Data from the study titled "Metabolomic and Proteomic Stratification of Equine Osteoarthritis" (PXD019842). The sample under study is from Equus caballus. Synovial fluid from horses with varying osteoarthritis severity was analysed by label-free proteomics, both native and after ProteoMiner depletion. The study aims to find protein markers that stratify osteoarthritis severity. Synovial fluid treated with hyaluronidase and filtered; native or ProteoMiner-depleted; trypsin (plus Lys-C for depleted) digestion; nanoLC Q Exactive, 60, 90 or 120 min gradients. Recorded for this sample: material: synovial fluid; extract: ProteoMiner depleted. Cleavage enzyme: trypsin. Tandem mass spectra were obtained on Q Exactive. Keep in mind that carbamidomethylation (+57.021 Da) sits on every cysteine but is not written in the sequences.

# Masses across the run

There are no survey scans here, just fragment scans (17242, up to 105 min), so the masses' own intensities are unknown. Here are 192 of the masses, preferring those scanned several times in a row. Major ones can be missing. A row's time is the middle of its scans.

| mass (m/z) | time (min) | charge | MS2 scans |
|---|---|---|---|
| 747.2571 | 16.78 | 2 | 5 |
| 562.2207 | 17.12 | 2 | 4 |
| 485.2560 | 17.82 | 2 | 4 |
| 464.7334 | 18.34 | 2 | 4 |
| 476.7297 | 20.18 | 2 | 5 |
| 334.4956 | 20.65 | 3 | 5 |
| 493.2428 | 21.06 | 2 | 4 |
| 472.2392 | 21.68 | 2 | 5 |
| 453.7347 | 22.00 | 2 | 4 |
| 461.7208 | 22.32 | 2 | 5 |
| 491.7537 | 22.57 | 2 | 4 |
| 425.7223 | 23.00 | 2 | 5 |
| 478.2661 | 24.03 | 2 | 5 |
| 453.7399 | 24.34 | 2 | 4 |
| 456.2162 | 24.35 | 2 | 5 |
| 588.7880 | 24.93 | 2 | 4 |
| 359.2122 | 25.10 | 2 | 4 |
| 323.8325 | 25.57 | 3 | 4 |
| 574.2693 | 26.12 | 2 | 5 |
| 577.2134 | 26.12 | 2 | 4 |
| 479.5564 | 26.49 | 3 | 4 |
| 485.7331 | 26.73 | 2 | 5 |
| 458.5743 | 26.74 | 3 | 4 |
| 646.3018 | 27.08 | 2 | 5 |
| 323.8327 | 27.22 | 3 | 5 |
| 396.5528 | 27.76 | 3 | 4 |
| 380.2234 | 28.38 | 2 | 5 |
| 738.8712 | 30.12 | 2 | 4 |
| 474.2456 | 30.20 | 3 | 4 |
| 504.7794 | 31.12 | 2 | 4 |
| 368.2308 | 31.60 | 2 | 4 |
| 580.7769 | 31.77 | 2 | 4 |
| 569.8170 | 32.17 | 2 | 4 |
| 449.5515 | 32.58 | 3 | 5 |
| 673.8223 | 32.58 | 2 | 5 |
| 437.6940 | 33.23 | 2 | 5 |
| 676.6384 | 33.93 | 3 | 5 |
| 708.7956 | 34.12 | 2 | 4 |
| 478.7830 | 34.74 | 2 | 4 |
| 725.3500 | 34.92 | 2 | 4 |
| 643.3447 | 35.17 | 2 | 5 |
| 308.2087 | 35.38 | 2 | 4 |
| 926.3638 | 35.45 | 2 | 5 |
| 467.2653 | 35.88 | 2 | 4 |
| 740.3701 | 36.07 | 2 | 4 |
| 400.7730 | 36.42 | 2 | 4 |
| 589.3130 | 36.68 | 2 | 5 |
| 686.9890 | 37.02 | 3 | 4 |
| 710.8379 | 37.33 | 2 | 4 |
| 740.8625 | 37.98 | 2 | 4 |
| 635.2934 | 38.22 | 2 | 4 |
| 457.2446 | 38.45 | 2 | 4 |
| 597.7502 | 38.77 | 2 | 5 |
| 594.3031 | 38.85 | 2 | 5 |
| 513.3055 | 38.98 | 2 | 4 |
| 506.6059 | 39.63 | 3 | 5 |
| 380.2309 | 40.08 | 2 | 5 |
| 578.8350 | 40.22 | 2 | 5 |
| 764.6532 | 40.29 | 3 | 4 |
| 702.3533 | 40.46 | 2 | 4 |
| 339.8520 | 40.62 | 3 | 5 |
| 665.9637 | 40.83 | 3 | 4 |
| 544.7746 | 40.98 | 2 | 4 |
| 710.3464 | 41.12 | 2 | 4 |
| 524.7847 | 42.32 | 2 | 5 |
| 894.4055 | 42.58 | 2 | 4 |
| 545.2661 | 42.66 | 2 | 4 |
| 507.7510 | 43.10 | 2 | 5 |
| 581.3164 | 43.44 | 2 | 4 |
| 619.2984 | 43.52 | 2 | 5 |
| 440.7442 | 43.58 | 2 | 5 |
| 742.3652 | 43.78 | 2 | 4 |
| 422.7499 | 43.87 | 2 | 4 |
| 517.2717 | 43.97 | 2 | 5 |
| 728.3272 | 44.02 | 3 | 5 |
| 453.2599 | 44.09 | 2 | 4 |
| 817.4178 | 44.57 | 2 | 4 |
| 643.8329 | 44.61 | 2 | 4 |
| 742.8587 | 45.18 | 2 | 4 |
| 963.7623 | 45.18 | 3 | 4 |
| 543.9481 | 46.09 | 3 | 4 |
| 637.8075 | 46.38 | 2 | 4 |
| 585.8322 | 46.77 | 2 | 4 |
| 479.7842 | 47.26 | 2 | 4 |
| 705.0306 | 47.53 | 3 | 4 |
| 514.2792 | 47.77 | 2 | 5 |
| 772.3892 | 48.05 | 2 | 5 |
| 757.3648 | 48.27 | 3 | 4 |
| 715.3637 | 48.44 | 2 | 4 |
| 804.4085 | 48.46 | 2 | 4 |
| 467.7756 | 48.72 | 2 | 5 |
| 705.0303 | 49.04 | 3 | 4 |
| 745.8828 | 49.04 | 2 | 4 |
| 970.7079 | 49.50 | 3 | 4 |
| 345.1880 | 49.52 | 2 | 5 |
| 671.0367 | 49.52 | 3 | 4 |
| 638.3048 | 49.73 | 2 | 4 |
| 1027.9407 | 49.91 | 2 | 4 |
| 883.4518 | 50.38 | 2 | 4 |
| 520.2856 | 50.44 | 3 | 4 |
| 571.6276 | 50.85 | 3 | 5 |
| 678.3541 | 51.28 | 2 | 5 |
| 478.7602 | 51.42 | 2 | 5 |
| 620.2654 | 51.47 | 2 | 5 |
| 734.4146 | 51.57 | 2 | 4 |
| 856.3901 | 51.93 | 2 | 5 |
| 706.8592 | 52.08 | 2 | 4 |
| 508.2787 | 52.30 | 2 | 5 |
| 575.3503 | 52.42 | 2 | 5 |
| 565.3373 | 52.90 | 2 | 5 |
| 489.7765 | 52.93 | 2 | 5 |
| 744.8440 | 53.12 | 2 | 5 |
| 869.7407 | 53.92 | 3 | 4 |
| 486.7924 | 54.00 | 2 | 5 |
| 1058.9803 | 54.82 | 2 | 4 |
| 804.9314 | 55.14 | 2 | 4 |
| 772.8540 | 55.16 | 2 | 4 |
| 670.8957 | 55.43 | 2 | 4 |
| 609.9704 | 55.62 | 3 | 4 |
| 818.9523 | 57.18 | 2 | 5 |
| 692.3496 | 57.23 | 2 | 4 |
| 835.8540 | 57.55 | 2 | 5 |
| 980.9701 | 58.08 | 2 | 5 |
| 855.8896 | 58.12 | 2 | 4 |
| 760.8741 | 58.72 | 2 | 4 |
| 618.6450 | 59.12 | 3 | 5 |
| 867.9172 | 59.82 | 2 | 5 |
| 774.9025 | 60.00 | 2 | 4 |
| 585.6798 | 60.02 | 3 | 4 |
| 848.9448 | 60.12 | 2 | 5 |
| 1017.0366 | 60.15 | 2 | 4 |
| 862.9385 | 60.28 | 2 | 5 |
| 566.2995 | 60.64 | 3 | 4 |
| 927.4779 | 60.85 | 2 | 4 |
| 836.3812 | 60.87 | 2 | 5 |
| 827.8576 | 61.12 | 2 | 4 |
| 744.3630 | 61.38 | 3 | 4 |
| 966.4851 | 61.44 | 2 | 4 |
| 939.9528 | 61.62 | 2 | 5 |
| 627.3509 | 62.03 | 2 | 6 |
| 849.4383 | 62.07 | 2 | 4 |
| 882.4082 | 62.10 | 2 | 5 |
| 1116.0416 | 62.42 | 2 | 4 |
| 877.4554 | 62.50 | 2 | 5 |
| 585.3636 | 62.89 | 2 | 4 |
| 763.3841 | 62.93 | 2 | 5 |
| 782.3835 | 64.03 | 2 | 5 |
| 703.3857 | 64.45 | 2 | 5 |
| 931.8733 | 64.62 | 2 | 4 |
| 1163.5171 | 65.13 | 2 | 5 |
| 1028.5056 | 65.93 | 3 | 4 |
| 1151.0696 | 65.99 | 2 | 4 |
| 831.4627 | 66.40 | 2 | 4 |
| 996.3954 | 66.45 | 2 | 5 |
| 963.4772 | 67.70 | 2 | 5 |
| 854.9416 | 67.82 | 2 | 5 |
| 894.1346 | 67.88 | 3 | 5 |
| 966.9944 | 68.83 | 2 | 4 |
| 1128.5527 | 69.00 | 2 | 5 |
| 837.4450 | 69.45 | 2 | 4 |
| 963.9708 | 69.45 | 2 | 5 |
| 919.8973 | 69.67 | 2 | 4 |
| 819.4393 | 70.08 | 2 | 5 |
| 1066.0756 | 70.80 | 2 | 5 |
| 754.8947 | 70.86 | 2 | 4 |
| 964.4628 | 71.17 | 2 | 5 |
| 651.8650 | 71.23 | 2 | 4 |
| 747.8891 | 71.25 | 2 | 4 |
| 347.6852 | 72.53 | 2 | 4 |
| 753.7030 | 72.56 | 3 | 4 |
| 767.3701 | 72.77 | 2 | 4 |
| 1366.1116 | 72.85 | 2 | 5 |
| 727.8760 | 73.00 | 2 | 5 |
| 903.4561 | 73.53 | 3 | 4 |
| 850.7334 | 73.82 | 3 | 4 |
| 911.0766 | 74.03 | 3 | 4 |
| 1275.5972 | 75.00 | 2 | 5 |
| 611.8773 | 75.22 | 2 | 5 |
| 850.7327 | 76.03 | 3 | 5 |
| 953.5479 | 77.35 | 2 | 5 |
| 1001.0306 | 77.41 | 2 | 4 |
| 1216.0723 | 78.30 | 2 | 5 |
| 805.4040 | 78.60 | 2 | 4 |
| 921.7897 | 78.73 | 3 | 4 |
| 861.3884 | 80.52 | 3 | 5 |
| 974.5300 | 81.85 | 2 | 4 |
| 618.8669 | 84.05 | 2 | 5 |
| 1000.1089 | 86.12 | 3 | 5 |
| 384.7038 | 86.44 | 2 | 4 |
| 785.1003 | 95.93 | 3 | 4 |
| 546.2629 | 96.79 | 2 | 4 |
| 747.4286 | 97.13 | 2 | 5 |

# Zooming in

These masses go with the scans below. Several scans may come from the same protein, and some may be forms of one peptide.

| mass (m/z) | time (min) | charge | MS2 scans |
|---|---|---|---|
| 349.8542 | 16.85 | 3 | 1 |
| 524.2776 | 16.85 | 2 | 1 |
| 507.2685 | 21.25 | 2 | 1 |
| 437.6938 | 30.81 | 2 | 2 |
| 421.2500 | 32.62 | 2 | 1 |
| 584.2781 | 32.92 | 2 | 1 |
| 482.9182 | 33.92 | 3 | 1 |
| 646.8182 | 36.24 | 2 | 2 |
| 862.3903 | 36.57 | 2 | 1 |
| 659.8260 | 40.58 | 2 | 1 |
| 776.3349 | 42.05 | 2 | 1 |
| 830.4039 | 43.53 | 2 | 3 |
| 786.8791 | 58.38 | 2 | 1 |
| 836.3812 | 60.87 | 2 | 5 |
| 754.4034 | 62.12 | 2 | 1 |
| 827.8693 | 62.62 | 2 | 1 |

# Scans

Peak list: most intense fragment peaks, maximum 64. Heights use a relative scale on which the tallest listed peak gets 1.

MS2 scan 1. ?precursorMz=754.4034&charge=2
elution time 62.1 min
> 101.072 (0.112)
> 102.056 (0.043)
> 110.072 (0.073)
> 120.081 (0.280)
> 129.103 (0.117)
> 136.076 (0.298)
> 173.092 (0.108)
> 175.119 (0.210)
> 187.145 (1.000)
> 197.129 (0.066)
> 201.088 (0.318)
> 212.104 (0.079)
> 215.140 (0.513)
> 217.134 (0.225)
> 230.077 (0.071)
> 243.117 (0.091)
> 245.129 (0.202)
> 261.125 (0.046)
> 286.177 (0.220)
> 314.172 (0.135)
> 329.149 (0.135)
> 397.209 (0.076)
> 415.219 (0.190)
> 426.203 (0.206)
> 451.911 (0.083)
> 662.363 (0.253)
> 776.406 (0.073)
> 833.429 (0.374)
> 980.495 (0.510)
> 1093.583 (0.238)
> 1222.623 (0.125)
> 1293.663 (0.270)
Call: TIAEIFGNPNYLR (0.99)
Source protein: 26S proteasome non-ATPase regulatory subunit 5 (PSMD5, F7BBH3)
Marked peaks:
  175.119 y1
  662.363 y5
  776.406 y6
  833.429 y7
  980.495 y8
  1093.583 y9
  1222.623 y10
  1293.663 y11
  215.140 b2
  286.177 b3
  415.219 b4
  197.129 b2-H2O
  397.209 b4-H2O
  187.145 a2
  173.092 internal-AE-CO
  201.088 internal-AE
  212.104 internal-NP
  314.172 internal-IAE
  102.056 Imm-E
  120.081 Imm-F
  136.076 Imm-Y

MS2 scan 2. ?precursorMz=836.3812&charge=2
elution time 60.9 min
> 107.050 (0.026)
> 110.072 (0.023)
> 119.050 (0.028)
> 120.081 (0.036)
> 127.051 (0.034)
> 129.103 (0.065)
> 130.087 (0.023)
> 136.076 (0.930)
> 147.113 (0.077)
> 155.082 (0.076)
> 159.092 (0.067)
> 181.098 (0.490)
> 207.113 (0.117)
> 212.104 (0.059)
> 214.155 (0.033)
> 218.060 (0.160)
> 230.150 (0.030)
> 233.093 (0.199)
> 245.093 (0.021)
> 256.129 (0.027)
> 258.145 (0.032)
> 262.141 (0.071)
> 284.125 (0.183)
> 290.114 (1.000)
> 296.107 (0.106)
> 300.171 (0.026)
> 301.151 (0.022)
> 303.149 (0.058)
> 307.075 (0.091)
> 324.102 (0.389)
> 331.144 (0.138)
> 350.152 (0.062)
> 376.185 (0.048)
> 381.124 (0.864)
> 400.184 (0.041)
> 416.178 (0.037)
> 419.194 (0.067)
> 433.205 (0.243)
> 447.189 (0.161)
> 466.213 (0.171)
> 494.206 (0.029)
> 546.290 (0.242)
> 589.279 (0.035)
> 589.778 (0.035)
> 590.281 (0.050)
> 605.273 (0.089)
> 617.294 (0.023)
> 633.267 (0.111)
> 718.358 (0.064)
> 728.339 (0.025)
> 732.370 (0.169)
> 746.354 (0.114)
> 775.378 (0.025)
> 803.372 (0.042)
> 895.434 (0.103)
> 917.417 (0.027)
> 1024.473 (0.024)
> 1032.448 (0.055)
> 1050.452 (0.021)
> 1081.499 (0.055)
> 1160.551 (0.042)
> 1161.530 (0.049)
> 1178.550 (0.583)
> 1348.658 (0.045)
Call: YCGLPGEYWLGNDK (0.99)
Source protein: Fibrinogen beta chain (FGB, F6PH38)
Marked peaks:
  147.113 y1
  262.141 y2
  376.185 y3
  433.205 y4
  546.290 y5
  732.370 y6
  895.434 y7
  1024.473 y8
  1081.499 y9
  1178.550 y10
  589.778 y10 2+
  1348.658 y12
  324.102 b2
  381.124 b3
  494.206 b4
  129.103 y1-H2O
  130.087 y1-NH3
  416.178 y4-NH3
  1161.530 y10-NH3
  296.107 a2
  466.213 a4
  155.082 internal-PG
  218.060 internal-CG
  284.125 internal-PGE
  300.171 internal-WL
  331.144 internal-CGL
  350.152 internal-YW
  400.184 internal-LGND
  447.189 internal-PGEY
  633.267 internal-PGEYW
  746.354 internal-PGEYWL
  136.076 Imm-Y
  159.092 Imm-W
  590.281 y10 2+ M+1

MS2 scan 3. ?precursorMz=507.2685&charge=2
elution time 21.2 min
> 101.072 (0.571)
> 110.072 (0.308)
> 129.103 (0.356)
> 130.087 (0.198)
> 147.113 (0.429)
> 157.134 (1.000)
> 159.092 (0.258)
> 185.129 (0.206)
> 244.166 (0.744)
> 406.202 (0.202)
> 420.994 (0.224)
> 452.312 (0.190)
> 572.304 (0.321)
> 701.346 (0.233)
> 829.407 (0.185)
Call: ALQEAEQPK (0.99)
Source protein: E3 ubiquitin-protein ligase TRIM47 (TRIM47, F6YJP4)
Marked peaks:
  147.113 y1
  244.166 y2
  572.304 y5
  701.346 y6
  829.407 y7
  185.129 b2
  129.103 y1-H2O
  130.087 y1-NH3
  406.202 y7-H2O 2+
  157.134 a2
  101.072 Imm-Q

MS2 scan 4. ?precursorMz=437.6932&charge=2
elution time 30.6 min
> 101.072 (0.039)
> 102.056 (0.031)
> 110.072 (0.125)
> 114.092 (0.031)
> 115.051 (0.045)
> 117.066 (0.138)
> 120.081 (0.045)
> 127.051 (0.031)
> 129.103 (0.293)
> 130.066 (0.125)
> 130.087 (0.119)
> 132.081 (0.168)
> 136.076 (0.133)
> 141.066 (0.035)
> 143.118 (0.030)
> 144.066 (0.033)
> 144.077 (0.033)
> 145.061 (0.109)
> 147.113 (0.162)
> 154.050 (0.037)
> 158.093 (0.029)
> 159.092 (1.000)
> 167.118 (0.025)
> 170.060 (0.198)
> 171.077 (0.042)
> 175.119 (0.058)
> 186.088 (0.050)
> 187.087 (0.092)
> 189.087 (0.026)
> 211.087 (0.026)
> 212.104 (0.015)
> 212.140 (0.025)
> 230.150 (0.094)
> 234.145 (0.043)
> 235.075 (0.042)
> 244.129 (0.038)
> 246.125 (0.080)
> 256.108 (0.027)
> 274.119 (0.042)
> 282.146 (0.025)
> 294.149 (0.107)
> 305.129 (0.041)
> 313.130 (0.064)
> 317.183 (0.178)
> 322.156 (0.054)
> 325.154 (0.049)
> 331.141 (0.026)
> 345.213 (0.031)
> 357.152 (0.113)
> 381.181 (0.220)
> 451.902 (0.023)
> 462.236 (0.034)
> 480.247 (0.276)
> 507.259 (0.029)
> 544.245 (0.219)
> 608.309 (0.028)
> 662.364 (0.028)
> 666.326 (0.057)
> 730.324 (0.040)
Call: GSWYSM[+15.9949]K (0.99)
Source protein: Fibrinogen beta chain (FGB, F6PH38)
Marked peaks:
  147.113 y1
  294.149 y2
  381.181 y3
  544.245 y4
  730.324 y5
  145.061 b2
  331.141 b3
  129.103 y1-H2O
  130.087 y1-NH3
  230.150 y2-CH4SO
  317.183 y3-CH4SO
  480.247 y4-CH4SO
  666.326 y5-CH4SO
  357.152 y5-NH3 2+
  127.051 b2-H2O
  313.130 b3-H2O
  117.066 a2
  235.075 internal-SM[+15.9949]
  246.125 internal-SW-CO
  256.108 internal-SW-H2O
  274.119 internal-SW
  136.076 Imm-Y
  159.092 Imm-W

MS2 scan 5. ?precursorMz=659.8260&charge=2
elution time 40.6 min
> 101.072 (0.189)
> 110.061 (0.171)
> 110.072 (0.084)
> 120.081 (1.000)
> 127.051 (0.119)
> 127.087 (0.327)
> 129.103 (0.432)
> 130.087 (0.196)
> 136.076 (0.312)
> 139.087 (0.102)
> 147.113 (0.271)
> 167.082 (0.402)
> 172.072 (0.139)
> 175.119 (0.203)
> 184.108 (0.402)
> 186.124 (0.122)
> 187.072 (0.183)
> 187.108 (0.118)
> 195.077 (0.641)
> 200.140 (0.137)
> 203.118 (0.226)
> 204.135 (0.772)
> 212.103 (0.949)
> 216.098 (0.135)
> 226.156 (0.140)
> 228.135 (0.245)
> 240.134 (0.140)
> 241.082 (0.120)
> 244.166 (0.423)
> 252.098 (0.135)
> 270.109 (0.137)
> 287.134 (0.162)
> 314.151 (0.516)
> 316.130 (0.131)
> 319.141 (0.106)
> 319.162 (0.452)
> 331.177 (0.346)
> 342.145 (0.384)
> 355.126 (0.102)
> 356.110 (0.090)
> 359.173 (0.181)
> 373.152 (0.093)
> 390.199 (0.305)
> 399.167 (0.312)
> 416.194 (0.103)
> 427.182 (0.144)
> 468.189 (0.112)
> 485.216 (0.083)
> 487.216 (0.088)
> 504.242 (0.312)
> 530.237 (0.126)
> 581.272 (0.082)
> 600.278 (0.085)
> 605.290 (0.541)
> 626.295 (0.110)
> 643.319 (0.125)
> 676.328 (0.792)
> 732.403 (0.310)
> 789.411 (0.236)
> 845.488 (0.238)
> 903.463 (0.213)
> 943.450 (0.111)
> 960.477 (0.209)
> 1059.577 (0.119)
Call: [+26.0157]-QGFGNIATNADGK (0.85)
Source protein: Fibrinogen beta chain (FGB, F6PH38)
Marked peaks:
  147.113 y1
  204.135 y2
  319.162 y3
  390.199 y4
  504.242 y5
  605.290 y6
  676.328 y7
  789.411 y8
  903.463 y9
  960.477 y10
  212.103 b2
  359.173 b3
  416.194 b4
  530.237 b5
  643.319 b6
  129.103 y1-H2O
  130.087 y1-NH3
  186.124 y2-H2O
  187.108 y2-NH3
  487.216 y5-NH3
  943.450 y10-NH3
  195.077 b2-NH3
  342.145 b3-NH3
  399.167 b4-NH3
  626.295 b6-NH3
  127.087 a1
  184.108 a2
  331.177 a3
  172.072 internal-GN
  187.072 internal-AD
  200.140 internal-NI-CO
  216.098 internal-TN
  228.135 internal-NI
  287.134 internal-ATN
  319.141 internal-FGN
  101.072 Imm-Q
  120.081 Imm-F

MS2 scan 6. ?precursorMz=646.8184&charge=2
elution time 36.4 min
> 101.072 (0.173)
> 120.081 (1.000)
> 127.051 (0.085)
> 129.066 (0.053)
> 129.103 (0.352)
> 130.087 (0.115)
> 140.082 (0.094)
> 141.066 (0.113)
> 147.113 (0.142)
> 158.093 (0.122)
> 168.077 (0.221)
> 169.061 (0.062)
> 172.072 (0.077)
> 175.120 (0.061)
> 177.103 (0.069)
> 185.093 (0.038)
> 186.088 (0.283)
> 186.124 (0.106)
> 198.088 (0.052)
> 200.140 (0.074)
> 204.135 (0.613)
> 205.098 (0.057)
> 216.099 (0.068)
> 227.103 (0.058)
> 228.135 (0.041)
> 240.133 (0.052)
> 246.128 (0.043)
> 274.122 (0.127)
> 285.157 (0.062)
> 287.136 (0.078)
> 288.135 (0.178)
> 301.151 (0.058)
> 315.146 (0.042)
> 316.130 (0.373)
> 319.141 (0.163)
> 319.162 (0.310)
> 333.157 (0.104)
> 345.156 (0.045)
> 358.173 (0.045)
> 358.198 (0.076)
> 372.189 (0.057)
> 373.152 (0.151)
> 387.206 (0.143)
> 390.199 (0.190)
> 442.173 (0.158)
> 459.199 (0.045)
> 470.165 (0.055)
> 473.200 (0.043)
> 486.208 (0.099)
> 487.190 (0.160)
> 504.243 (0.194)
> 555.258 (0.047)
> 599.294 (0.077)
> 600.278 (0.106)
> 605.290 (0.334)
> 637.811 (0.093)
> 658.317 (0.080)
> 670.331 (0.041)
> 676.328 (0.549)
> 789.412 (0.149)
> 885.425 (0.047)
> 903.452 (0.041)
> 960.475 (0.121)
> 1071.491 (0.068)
Relative to scan 5, this peptide measures about 26.02 Da lighter. Shared peaks include that scan's y3, y4, y5, y6, y7, y8, y9 and y10. Shifted by that mass: scan 5's b2 to 186.088, b3 to 333.157.
Call: QGFGNIATNADGK (0.99)
Source protein: Fibrinogen beta chain (FGB, F6PH38)
Marked peaks:
  147.113 y1
  204.135 y2
  319.162 y3
  390.199 y4
  504.243 y5
  605.290 y6
  676.328 y7
  789.412 y8
  903.452 y9
  960.475 y10
  186.088 b2
  333.157 b3
  129.103 y1-H2O
  130.087 y1-NH3
  186.124 y2-H2O
  301.151 y3-H2O
  372.189 y4-H2O
  658.317 y7-H2O
  168.077 b2-H2O
  169.061 b2-NH3
  315.146 b3-H2O
  316.130 b3-NH3
  373.152 b4-NH3
  486.208 b5-H2O
  487.190 b5-NH3
  599.294 b6-H2O
  600.278 b6-NH3
  670.331 b7-H2O
  885.425 b9-H2O
  1071.491 b11-H2O
  101.072 a1
  158.093 a2
  637.811 p-H2O 2+
  172.072 internal-GN
  177.103 internal-GF-CO
  198.088 internal-TN-H2O
  200.140 internal-NI-CO
  205.098 internal-GF
  216.099 internal-TN
  228.135 internal-NI
  285.157 internal-GNI
  287.136 internal-ATN
  319.141 internal-FGN
  358.173 internal-ATNA
  120.081 Imm-F

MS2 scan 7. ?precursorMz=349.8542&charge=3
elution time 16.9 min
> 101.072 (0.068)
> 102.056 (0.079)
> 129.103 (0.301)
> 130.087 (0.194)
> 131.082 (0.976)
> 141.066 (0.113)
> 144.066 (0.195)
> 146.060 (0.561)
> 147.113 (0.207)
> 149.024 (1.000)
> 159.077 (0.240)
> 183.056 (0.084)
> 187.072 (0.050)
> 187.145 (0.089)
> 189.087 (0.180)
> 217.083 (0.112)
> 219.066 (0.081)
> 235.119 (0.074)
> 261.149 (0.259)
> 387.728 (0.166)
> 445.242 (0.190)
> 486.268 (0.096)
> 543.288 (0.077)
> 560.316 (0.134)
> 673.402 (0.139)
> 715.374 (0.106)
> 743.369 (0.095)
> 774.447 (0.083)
Call: SADTLRQEK (0.99)
Source protein: Fibulin-1 (FBLN1, A0A3Q2GXX5)
Marked peaks:
  147.113 y1
  560.316 y4
  673.402 y5
  774.447 y6
  387.728 y6 2+
  445.242 y7 2+
  159.077 b2
  129.103 y1-H2O
  130.087 y1-NH3
  543.288 y4-NH3
  141.066 b2-H2O
  131.082 a2
  187.072 internal-AD
  189.087 internal-DT-CO
  217.083 internal-DT
  486.268 internal-DTLR
  101.072 Imm-Q
  102.056 Imm-E

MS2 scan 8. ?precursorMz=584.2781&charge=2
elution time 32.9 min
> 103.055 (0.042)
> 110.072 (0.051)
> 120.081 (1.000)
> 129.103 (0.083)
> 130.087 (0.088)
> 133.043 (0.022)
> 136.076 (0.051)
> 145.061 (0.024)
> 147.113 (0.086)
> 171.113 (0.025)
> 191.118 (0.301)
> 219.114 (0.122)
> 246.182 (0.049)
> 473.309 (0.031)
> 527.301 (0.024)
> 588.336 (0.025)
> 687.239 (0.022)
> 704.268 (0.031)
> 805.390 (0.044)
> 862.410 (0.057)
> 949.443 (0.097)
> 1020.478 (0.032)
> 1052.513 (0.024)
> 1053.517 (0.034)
Call: FASGGCDNLVK (0.99)
Source protein: Protein SEC13 homolog (SEC13, A0A9L0SB37)
Marked peaks:
  147.113 y1
  246.182 y2
  473.309 y4
  588.336 y5
  805.390 y7
  862.410 y8
  949.443 y9
  1020.478 y10
  219.114 b2
  129.103 y1-H2O
  130.087 y1-NH3
  191.118 a2
  145.061 internal-SG
  120.081 Imm-F
  133.043 Imm-C(cam)

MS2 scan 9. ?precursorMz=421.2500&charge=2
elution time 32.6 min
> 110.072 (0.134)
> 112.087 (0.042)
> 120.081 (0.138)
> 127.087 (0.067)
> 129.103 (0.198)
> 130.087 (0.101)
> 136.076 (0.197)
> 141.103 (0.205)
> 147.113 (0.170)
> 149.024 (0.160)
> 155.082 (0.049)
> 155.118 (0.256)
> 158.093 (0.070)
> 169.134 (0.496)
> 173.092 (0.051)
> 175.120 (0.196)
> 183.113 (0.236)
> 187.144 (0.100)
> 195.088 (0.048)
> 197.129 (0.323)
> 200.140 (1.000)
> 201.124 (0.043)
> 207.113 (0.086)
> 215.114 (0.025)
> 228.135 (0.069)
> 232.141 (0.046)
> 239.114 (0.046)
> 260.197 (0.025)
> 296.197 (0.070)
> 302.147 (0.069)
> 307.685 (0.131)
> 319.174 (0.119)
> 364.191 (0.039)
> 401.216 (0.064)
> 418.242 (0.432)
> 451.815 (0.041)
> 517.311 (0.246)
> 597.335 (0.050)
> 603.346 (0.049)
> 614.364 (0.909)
Call: NIPVVSGR (0.99)
Source protein: Fibrinogen beta chain (FGB, F6PH38)
Marked peaks:
  175.120 y1
  232.141 y2
  319.174 y3
  418.242 y4
  517.311 y5
  614.364 y6
  307.685 y6 2+
  228.135 b2
  158.093 y1-NH3
  215.114 y2-NH3
  302.147 y3-NH3
  401.216 y4-NH3
  597.335 y6-NH3
  200.140 a2
  169.134 internal-PV-CO
  197.129 internal-PV
  296.197 internal-PVV
  112.087 Imm-R-NH3

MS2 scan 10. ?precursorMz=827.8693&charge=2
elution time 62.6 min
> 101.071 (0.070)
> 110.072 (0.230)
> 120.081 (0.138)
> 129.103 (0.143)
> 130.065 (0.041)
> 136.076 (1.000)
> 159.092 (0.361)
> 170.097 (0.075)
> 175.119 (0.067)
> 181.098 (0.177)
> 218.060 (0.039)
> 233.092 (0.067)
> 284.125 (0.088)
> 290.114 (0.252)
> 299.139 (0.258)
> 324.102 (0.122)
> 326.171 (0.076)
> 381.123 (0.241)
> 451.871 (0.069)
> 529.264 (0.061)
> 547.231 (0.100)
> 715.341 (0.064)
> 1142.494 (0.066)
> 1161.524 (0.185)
Call: YCGLPGEYWLGN[-17.0265]DK (0.35)
Source protein: Fibrinogen beta chain (FGB, F6PH38), if the peptide is right
Marked peaks:
  529.264 y5
  715.341 y6
  1161.524 y10
  324.102 b2
  381.123 b3
  129.103 y1-H2O
  218.060 internal-CG
  284.125 internal-PGE
  136.076 Imm-Y
  159.092 Imm-W

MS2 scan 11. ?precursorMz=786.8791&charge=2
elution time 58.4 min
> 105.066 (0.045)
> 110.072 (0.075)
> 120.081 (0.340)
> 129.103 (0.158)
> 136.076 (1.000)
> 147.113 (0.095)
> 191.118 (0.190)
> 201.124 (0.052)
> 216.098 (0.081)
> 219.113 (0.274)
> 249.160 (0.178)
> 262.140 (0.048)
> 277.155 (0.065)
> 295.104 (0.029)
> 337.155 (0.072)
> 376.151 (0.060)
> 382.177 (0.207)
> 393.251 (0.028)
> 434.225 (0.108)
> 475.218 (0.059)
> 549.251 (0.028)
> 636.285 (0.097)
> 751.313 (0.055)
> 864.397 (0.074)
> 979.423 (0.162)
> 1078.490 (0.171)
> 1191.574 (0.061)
Call: FAYIVDLDSDTADK (0.99)
Source protein: E3 ubiquitin-protein ligase TRIM47 (TRIM47, F6YJP4)
Marked peaks:
  147.113 y1
  262.140 y2
  434.225 y4
  549.251 y5
  636.285 y6
  751.313 y7
  864.397 y8
  979.423 y9
  1078.490 y10
  1191.574 y11
  219.113 b2
  382.177 b3
  129.103 y1-H2O
  191.118 a2
  249.160 internal-YI-CO
  277.155 internal-YI
  120.081 Imm-F
  136.076 Imm-Y

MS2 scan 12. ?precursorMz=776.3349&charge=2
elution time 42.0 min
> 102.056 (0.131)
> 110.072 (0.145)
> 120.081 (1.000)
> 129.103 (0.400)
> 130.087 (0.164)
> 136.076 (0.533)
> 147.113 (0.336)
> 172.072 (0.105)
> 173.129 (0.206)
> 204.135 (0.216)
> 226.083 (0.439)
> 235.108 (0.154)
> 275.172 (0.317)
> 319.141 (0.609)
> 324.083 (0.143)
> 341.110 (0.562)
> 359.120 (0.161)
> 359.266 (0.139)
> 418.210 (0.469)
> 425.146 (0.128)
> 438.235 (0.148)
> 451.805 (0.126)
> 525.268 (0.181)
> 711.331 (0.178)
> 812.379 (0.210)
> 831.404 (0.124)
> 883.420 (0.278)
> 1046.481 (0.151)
Call: ENDFYATGESYAGK (0.99)
Source protein: Probable serine carboxypeptidase CPVL (CPVL, F6R5V4)
Marked peaks:
  147.113 y1
  204.135 y2
  275.172 y3
  438.235 y4
  525.268 y5
  711.331 y7
  812.379 y8
  883.420 y9
  1046.481 y10
  359.120 b3
  129.103 y1-H2O
  130.087 y1-NH3
  226.083 b2-H2O
  341.110 b3-H2O
  102.056 a1
  235.108 internal-YA
  120.081 Imm-F
  136.076 Imm-Y

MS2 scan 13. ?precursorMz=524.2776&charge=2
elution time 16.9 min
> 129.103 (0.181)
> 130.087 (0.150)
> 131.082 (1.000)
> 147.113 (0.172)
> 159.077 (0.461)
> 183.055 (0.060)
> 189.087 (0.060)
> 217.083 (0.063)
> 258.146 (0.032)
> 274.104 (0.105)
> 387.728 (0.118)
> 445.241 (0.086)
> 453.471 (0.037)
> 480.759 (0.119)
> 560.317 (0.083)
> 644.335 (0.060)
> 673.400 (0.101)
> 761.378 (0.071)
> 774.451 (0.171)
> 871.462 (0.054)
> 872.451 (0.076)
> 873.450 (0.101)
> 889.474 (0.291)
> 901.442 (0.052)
Same neutral mass as scan 7, at another charge and at about the same time. Shared peaks include scan 7's b2, y1, y4, y5, y6, y6 2+ and y7 2+.
Call: SADTLRQEK (0.99)
Source protein: Fibulin-1 (FBLN1, A0A3Q2GXX5)
Marked peaks:
  147.113 y1
  560.317 y4
  673.400 y5
  774.451 y6
  387.728 y6 2+
  889.474 y7
  445.241 y7 2+
  480.759 y8 2+
  159.077 b2
  274.104 b3
  644.335 b6
  901.442 b8
  129.103 y1-H2O
  130.087 y1-NH3
  258.146 y2-H2O
  871.462 y7-H2O
  872.451 y7-NH3
  131.082 a2
  873.450 a8
  189.087 internal-DT-CO
  217.083 internal-DT

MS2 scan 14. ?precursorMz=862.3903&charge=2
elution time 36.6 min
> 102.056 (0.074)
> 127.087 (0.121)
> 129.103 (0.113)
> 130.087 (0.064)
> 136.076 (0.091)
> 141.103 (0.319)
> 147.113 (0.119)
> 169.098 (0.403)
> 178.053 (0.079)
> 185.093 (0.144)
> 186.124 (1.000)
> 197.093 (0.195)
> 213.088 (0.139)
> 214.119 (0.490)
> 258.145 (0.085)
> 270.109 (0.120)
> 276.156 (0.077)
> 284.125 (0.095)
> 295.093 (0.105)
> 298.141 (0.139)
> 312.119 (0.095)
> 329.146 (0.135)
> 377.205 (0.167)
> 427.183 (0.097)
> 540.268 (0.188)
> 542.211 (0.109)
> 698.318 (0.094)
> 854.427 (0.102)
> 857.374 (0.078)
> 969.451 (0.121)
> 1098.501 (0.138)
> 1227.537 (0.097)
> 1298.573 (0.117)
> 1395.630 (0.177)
Call: NVDPAEEDTNVYTEK (0.99)
Source protein: Syndecan (SDC2, A0A9L0SMB2)
Marked peaks:
  147.113 y1
  276.156 y2
  377.205 y3
  540.268 y4
  854.427 y7
  969.451 y8
  1098.501 y9
  1227.537 y10
  1298.573 y11
  1395.630 y12
  698.318 y12 2+
  214.119 b2
  329.146 b3
  129.103 y1-H2O
  130.087 y1-NH3
  258.145 y2-H2O
  197.093 b2-NH3
  312.119 b3-NH3
  186.124 a2
  141.103 internal-PA-CO
  169.098 internal-PA
  185.093 internal-DP-CO
  213.088 internal-DP
  284.125 internal-DPA
  298.141 internal-PAE
  427.183 internal-PAEE
  542.211 internal-PAEED
  102.056 Imm-E
  136.076 Imm-Y

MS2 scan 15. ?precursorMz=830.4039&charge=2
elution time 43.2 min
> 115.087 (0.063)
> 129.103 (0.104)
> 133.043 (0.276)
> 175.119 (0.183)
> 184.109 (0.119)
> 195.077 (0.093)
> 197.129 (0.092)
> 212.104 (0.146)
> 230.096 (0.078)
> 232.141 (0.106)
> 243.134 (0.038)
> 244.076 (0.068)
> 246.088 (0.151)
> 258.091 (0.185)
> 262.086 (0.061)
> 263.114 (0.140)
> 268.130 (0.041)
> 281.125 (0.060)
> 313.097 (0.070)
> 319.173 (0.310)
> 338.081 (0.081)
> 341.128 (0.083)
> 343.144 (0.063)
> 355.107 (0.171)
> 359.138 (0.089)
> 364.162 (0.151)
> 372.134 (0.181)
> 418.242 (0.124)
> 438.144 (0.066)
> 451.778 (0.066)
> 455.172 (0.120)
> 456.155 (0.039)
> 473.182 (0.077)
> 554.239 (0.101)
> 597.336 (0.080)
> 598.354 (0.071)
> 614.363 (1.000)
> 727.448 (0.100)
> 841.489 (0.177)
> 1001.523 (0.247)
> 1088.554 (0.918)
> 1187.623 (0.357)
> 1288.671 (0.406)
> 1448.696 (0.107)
Against scan 9, this peptide measures about 818.31 Da heavier. The peaks in common include scan 9's y1, y2, y3, y4 and y6.
Call: NPCTVSCNIPVVSGR (0.99)
Source protein: Fibrinogen beta chain (FGB, F6PH38)
Marked peaks:
  175.119 y1
  232.141 y2
  319.173 y3
  418.242 y4
  614.363 y6
  727.448 y7
  841.489 y8
  1001.523 y9
  1088.554 y10
  1187.623 y11
  1288.671 y12
  1448.696 y13
  212.104 b2
  372.134 b3
  473.182 b4
  597.336 y6-NH3
  195.077 b2-NH3
  355.107 b3-NH3
  455.172 b4-H2O
  456.155 b4-NH3
  554.239 b5-H2O
  184.109 a2
  197.129 internal-PV
  230.096 internal-PC-CO
  244.076 internal-CT-H2O
  258.091 internal-PC
  262.086 internal-CT
  341.128 internal-PCT-H2O
  359.138 internal-PCT
  133.043 Imm-C(cam)

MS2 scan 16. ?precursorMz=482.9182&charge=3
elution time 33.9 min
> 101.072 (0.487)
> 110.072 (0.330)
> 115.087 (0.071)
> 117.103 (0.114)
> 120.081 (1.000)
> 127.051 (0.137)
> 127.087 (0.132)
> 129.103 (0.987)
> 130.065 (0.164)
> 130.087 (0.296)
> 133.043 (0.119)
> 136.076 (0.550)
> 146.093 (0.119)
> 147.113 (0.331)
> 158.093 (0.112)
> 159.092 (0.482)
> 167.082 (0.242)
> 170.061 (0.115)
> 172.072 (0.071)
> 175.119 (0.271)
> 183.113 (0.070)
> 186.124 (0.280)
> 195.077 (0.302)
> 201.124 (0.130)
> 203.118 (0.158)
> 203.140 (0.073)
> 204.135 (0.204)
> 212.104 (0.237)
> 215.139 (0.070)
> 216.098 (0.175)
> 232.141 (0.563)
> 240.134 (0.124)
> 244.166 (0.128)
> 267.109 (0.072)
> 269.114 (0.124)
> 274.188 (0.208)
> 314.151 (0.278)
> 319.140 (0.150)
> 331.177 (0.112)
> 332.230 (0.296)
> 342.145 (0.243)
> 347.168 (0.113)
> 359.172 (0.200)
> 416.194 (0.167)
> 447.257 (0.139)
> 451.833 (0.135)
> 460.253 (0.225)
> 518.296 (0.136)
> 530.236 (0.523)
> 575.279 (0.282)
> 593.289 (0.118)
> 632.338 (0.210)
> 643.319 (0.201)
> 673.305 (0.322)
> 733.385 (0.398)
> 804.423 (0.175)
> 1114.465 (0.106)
Compared with scan 5, the neutral mass is about 128.10 Da heavier. Shared peaks include that scan's b2, b3, b4, b5, b6 and y1. Shifted by that mass: that scan's y2 to 332.230 (y3 here), y3 to 447.257 (y4 here), y4 to 518.296 (y5 here), y5 to 632.338 (y6 here), y6 to 733.385 (y7 here).
Call: [+26.0157]-QGFGNIATNADGKK (0.90)
Source protein: Fibrinogen beta chain (FGB, F6PH38)
Marked peaks:
  147.113 y1
  332.230 y3
  447.257 y4
  518.296 y5
  632.338 y6
  733.385 y7
  804.423 y8
  212.104 b2
  359.172 b3
  416.194 b4
  530.236 b5
  643.319 b6
  129.103 y1-H2O
  130.087 y1-NH3
  195.077 b2-NH3
  342.145 b3-NH3
  127.087 a1
  331.177 a3
  319.140 internal-FGN
  101.072 Imm-Q
  120.081 Imm-F

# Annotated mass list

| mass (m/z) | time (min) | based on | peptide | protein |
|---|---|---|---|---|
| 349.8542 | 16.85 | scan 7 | SADTLRQEK | FBLN1 |
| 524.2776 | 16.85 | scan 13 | SADTLRQEK | FBLN1 |
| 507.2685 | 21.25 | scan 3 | ALQEAEQPK | TRIM47 |
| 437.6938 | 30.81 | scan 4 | GSWYSM[+15.9949]K | FGB |
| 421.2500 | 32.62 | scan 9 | NIPVVSGR | FGB |
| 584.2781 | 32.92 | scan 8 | FASGGCDNLVK | SEC13 |
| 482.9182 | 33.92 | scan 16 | [+26.0157]-QGFGNIATNADGKK | FGB |
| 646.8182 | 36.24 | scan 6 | QGFGNIATNADGK | FGB |
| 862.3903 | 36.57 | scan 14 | NVDPAEEDTNVYTEK | SDC2 |
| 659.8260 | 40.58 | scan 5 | [+26.0157]-QGFGNIATNADGK | FGB |
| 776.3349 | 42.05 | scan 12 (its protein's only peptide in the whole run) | ENDFYATGESYAGK | CPVL (rests on one peptide) |
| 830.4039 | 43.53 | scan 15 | NPCTVSCNIPVVSGR | FGB |
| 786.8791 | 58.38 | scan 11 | FAYIVDLDSDTADK | TRIM47 |
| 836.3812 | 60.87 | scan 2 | YCGLPGEYWLGNDK | FGB |
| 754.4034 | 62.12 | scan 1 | TIAEIFGNPNYLR | PSMD5 |
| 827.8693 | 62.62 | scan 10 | YCGLPGEYWLGN[-17.0265]DK (only a guess) | FGB, if the peptide is right |

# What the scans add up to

- Scans 2, 4, 5, 6, 9, 15 and 16: 6 peptides of Fibrinogen beta chain (FGB, F6PH38). These scans cover residues 229-243, 305-332 and 476-482 of its 495 residues. Scan 10 may belong here too.
- Scans 3 and 11: 2 peptides of E3 ubiquitin-protein ligase TRIM47 (TRIM47, F6YJP4). These scans cover residues 218-226 and 421-434 of its 633 residues.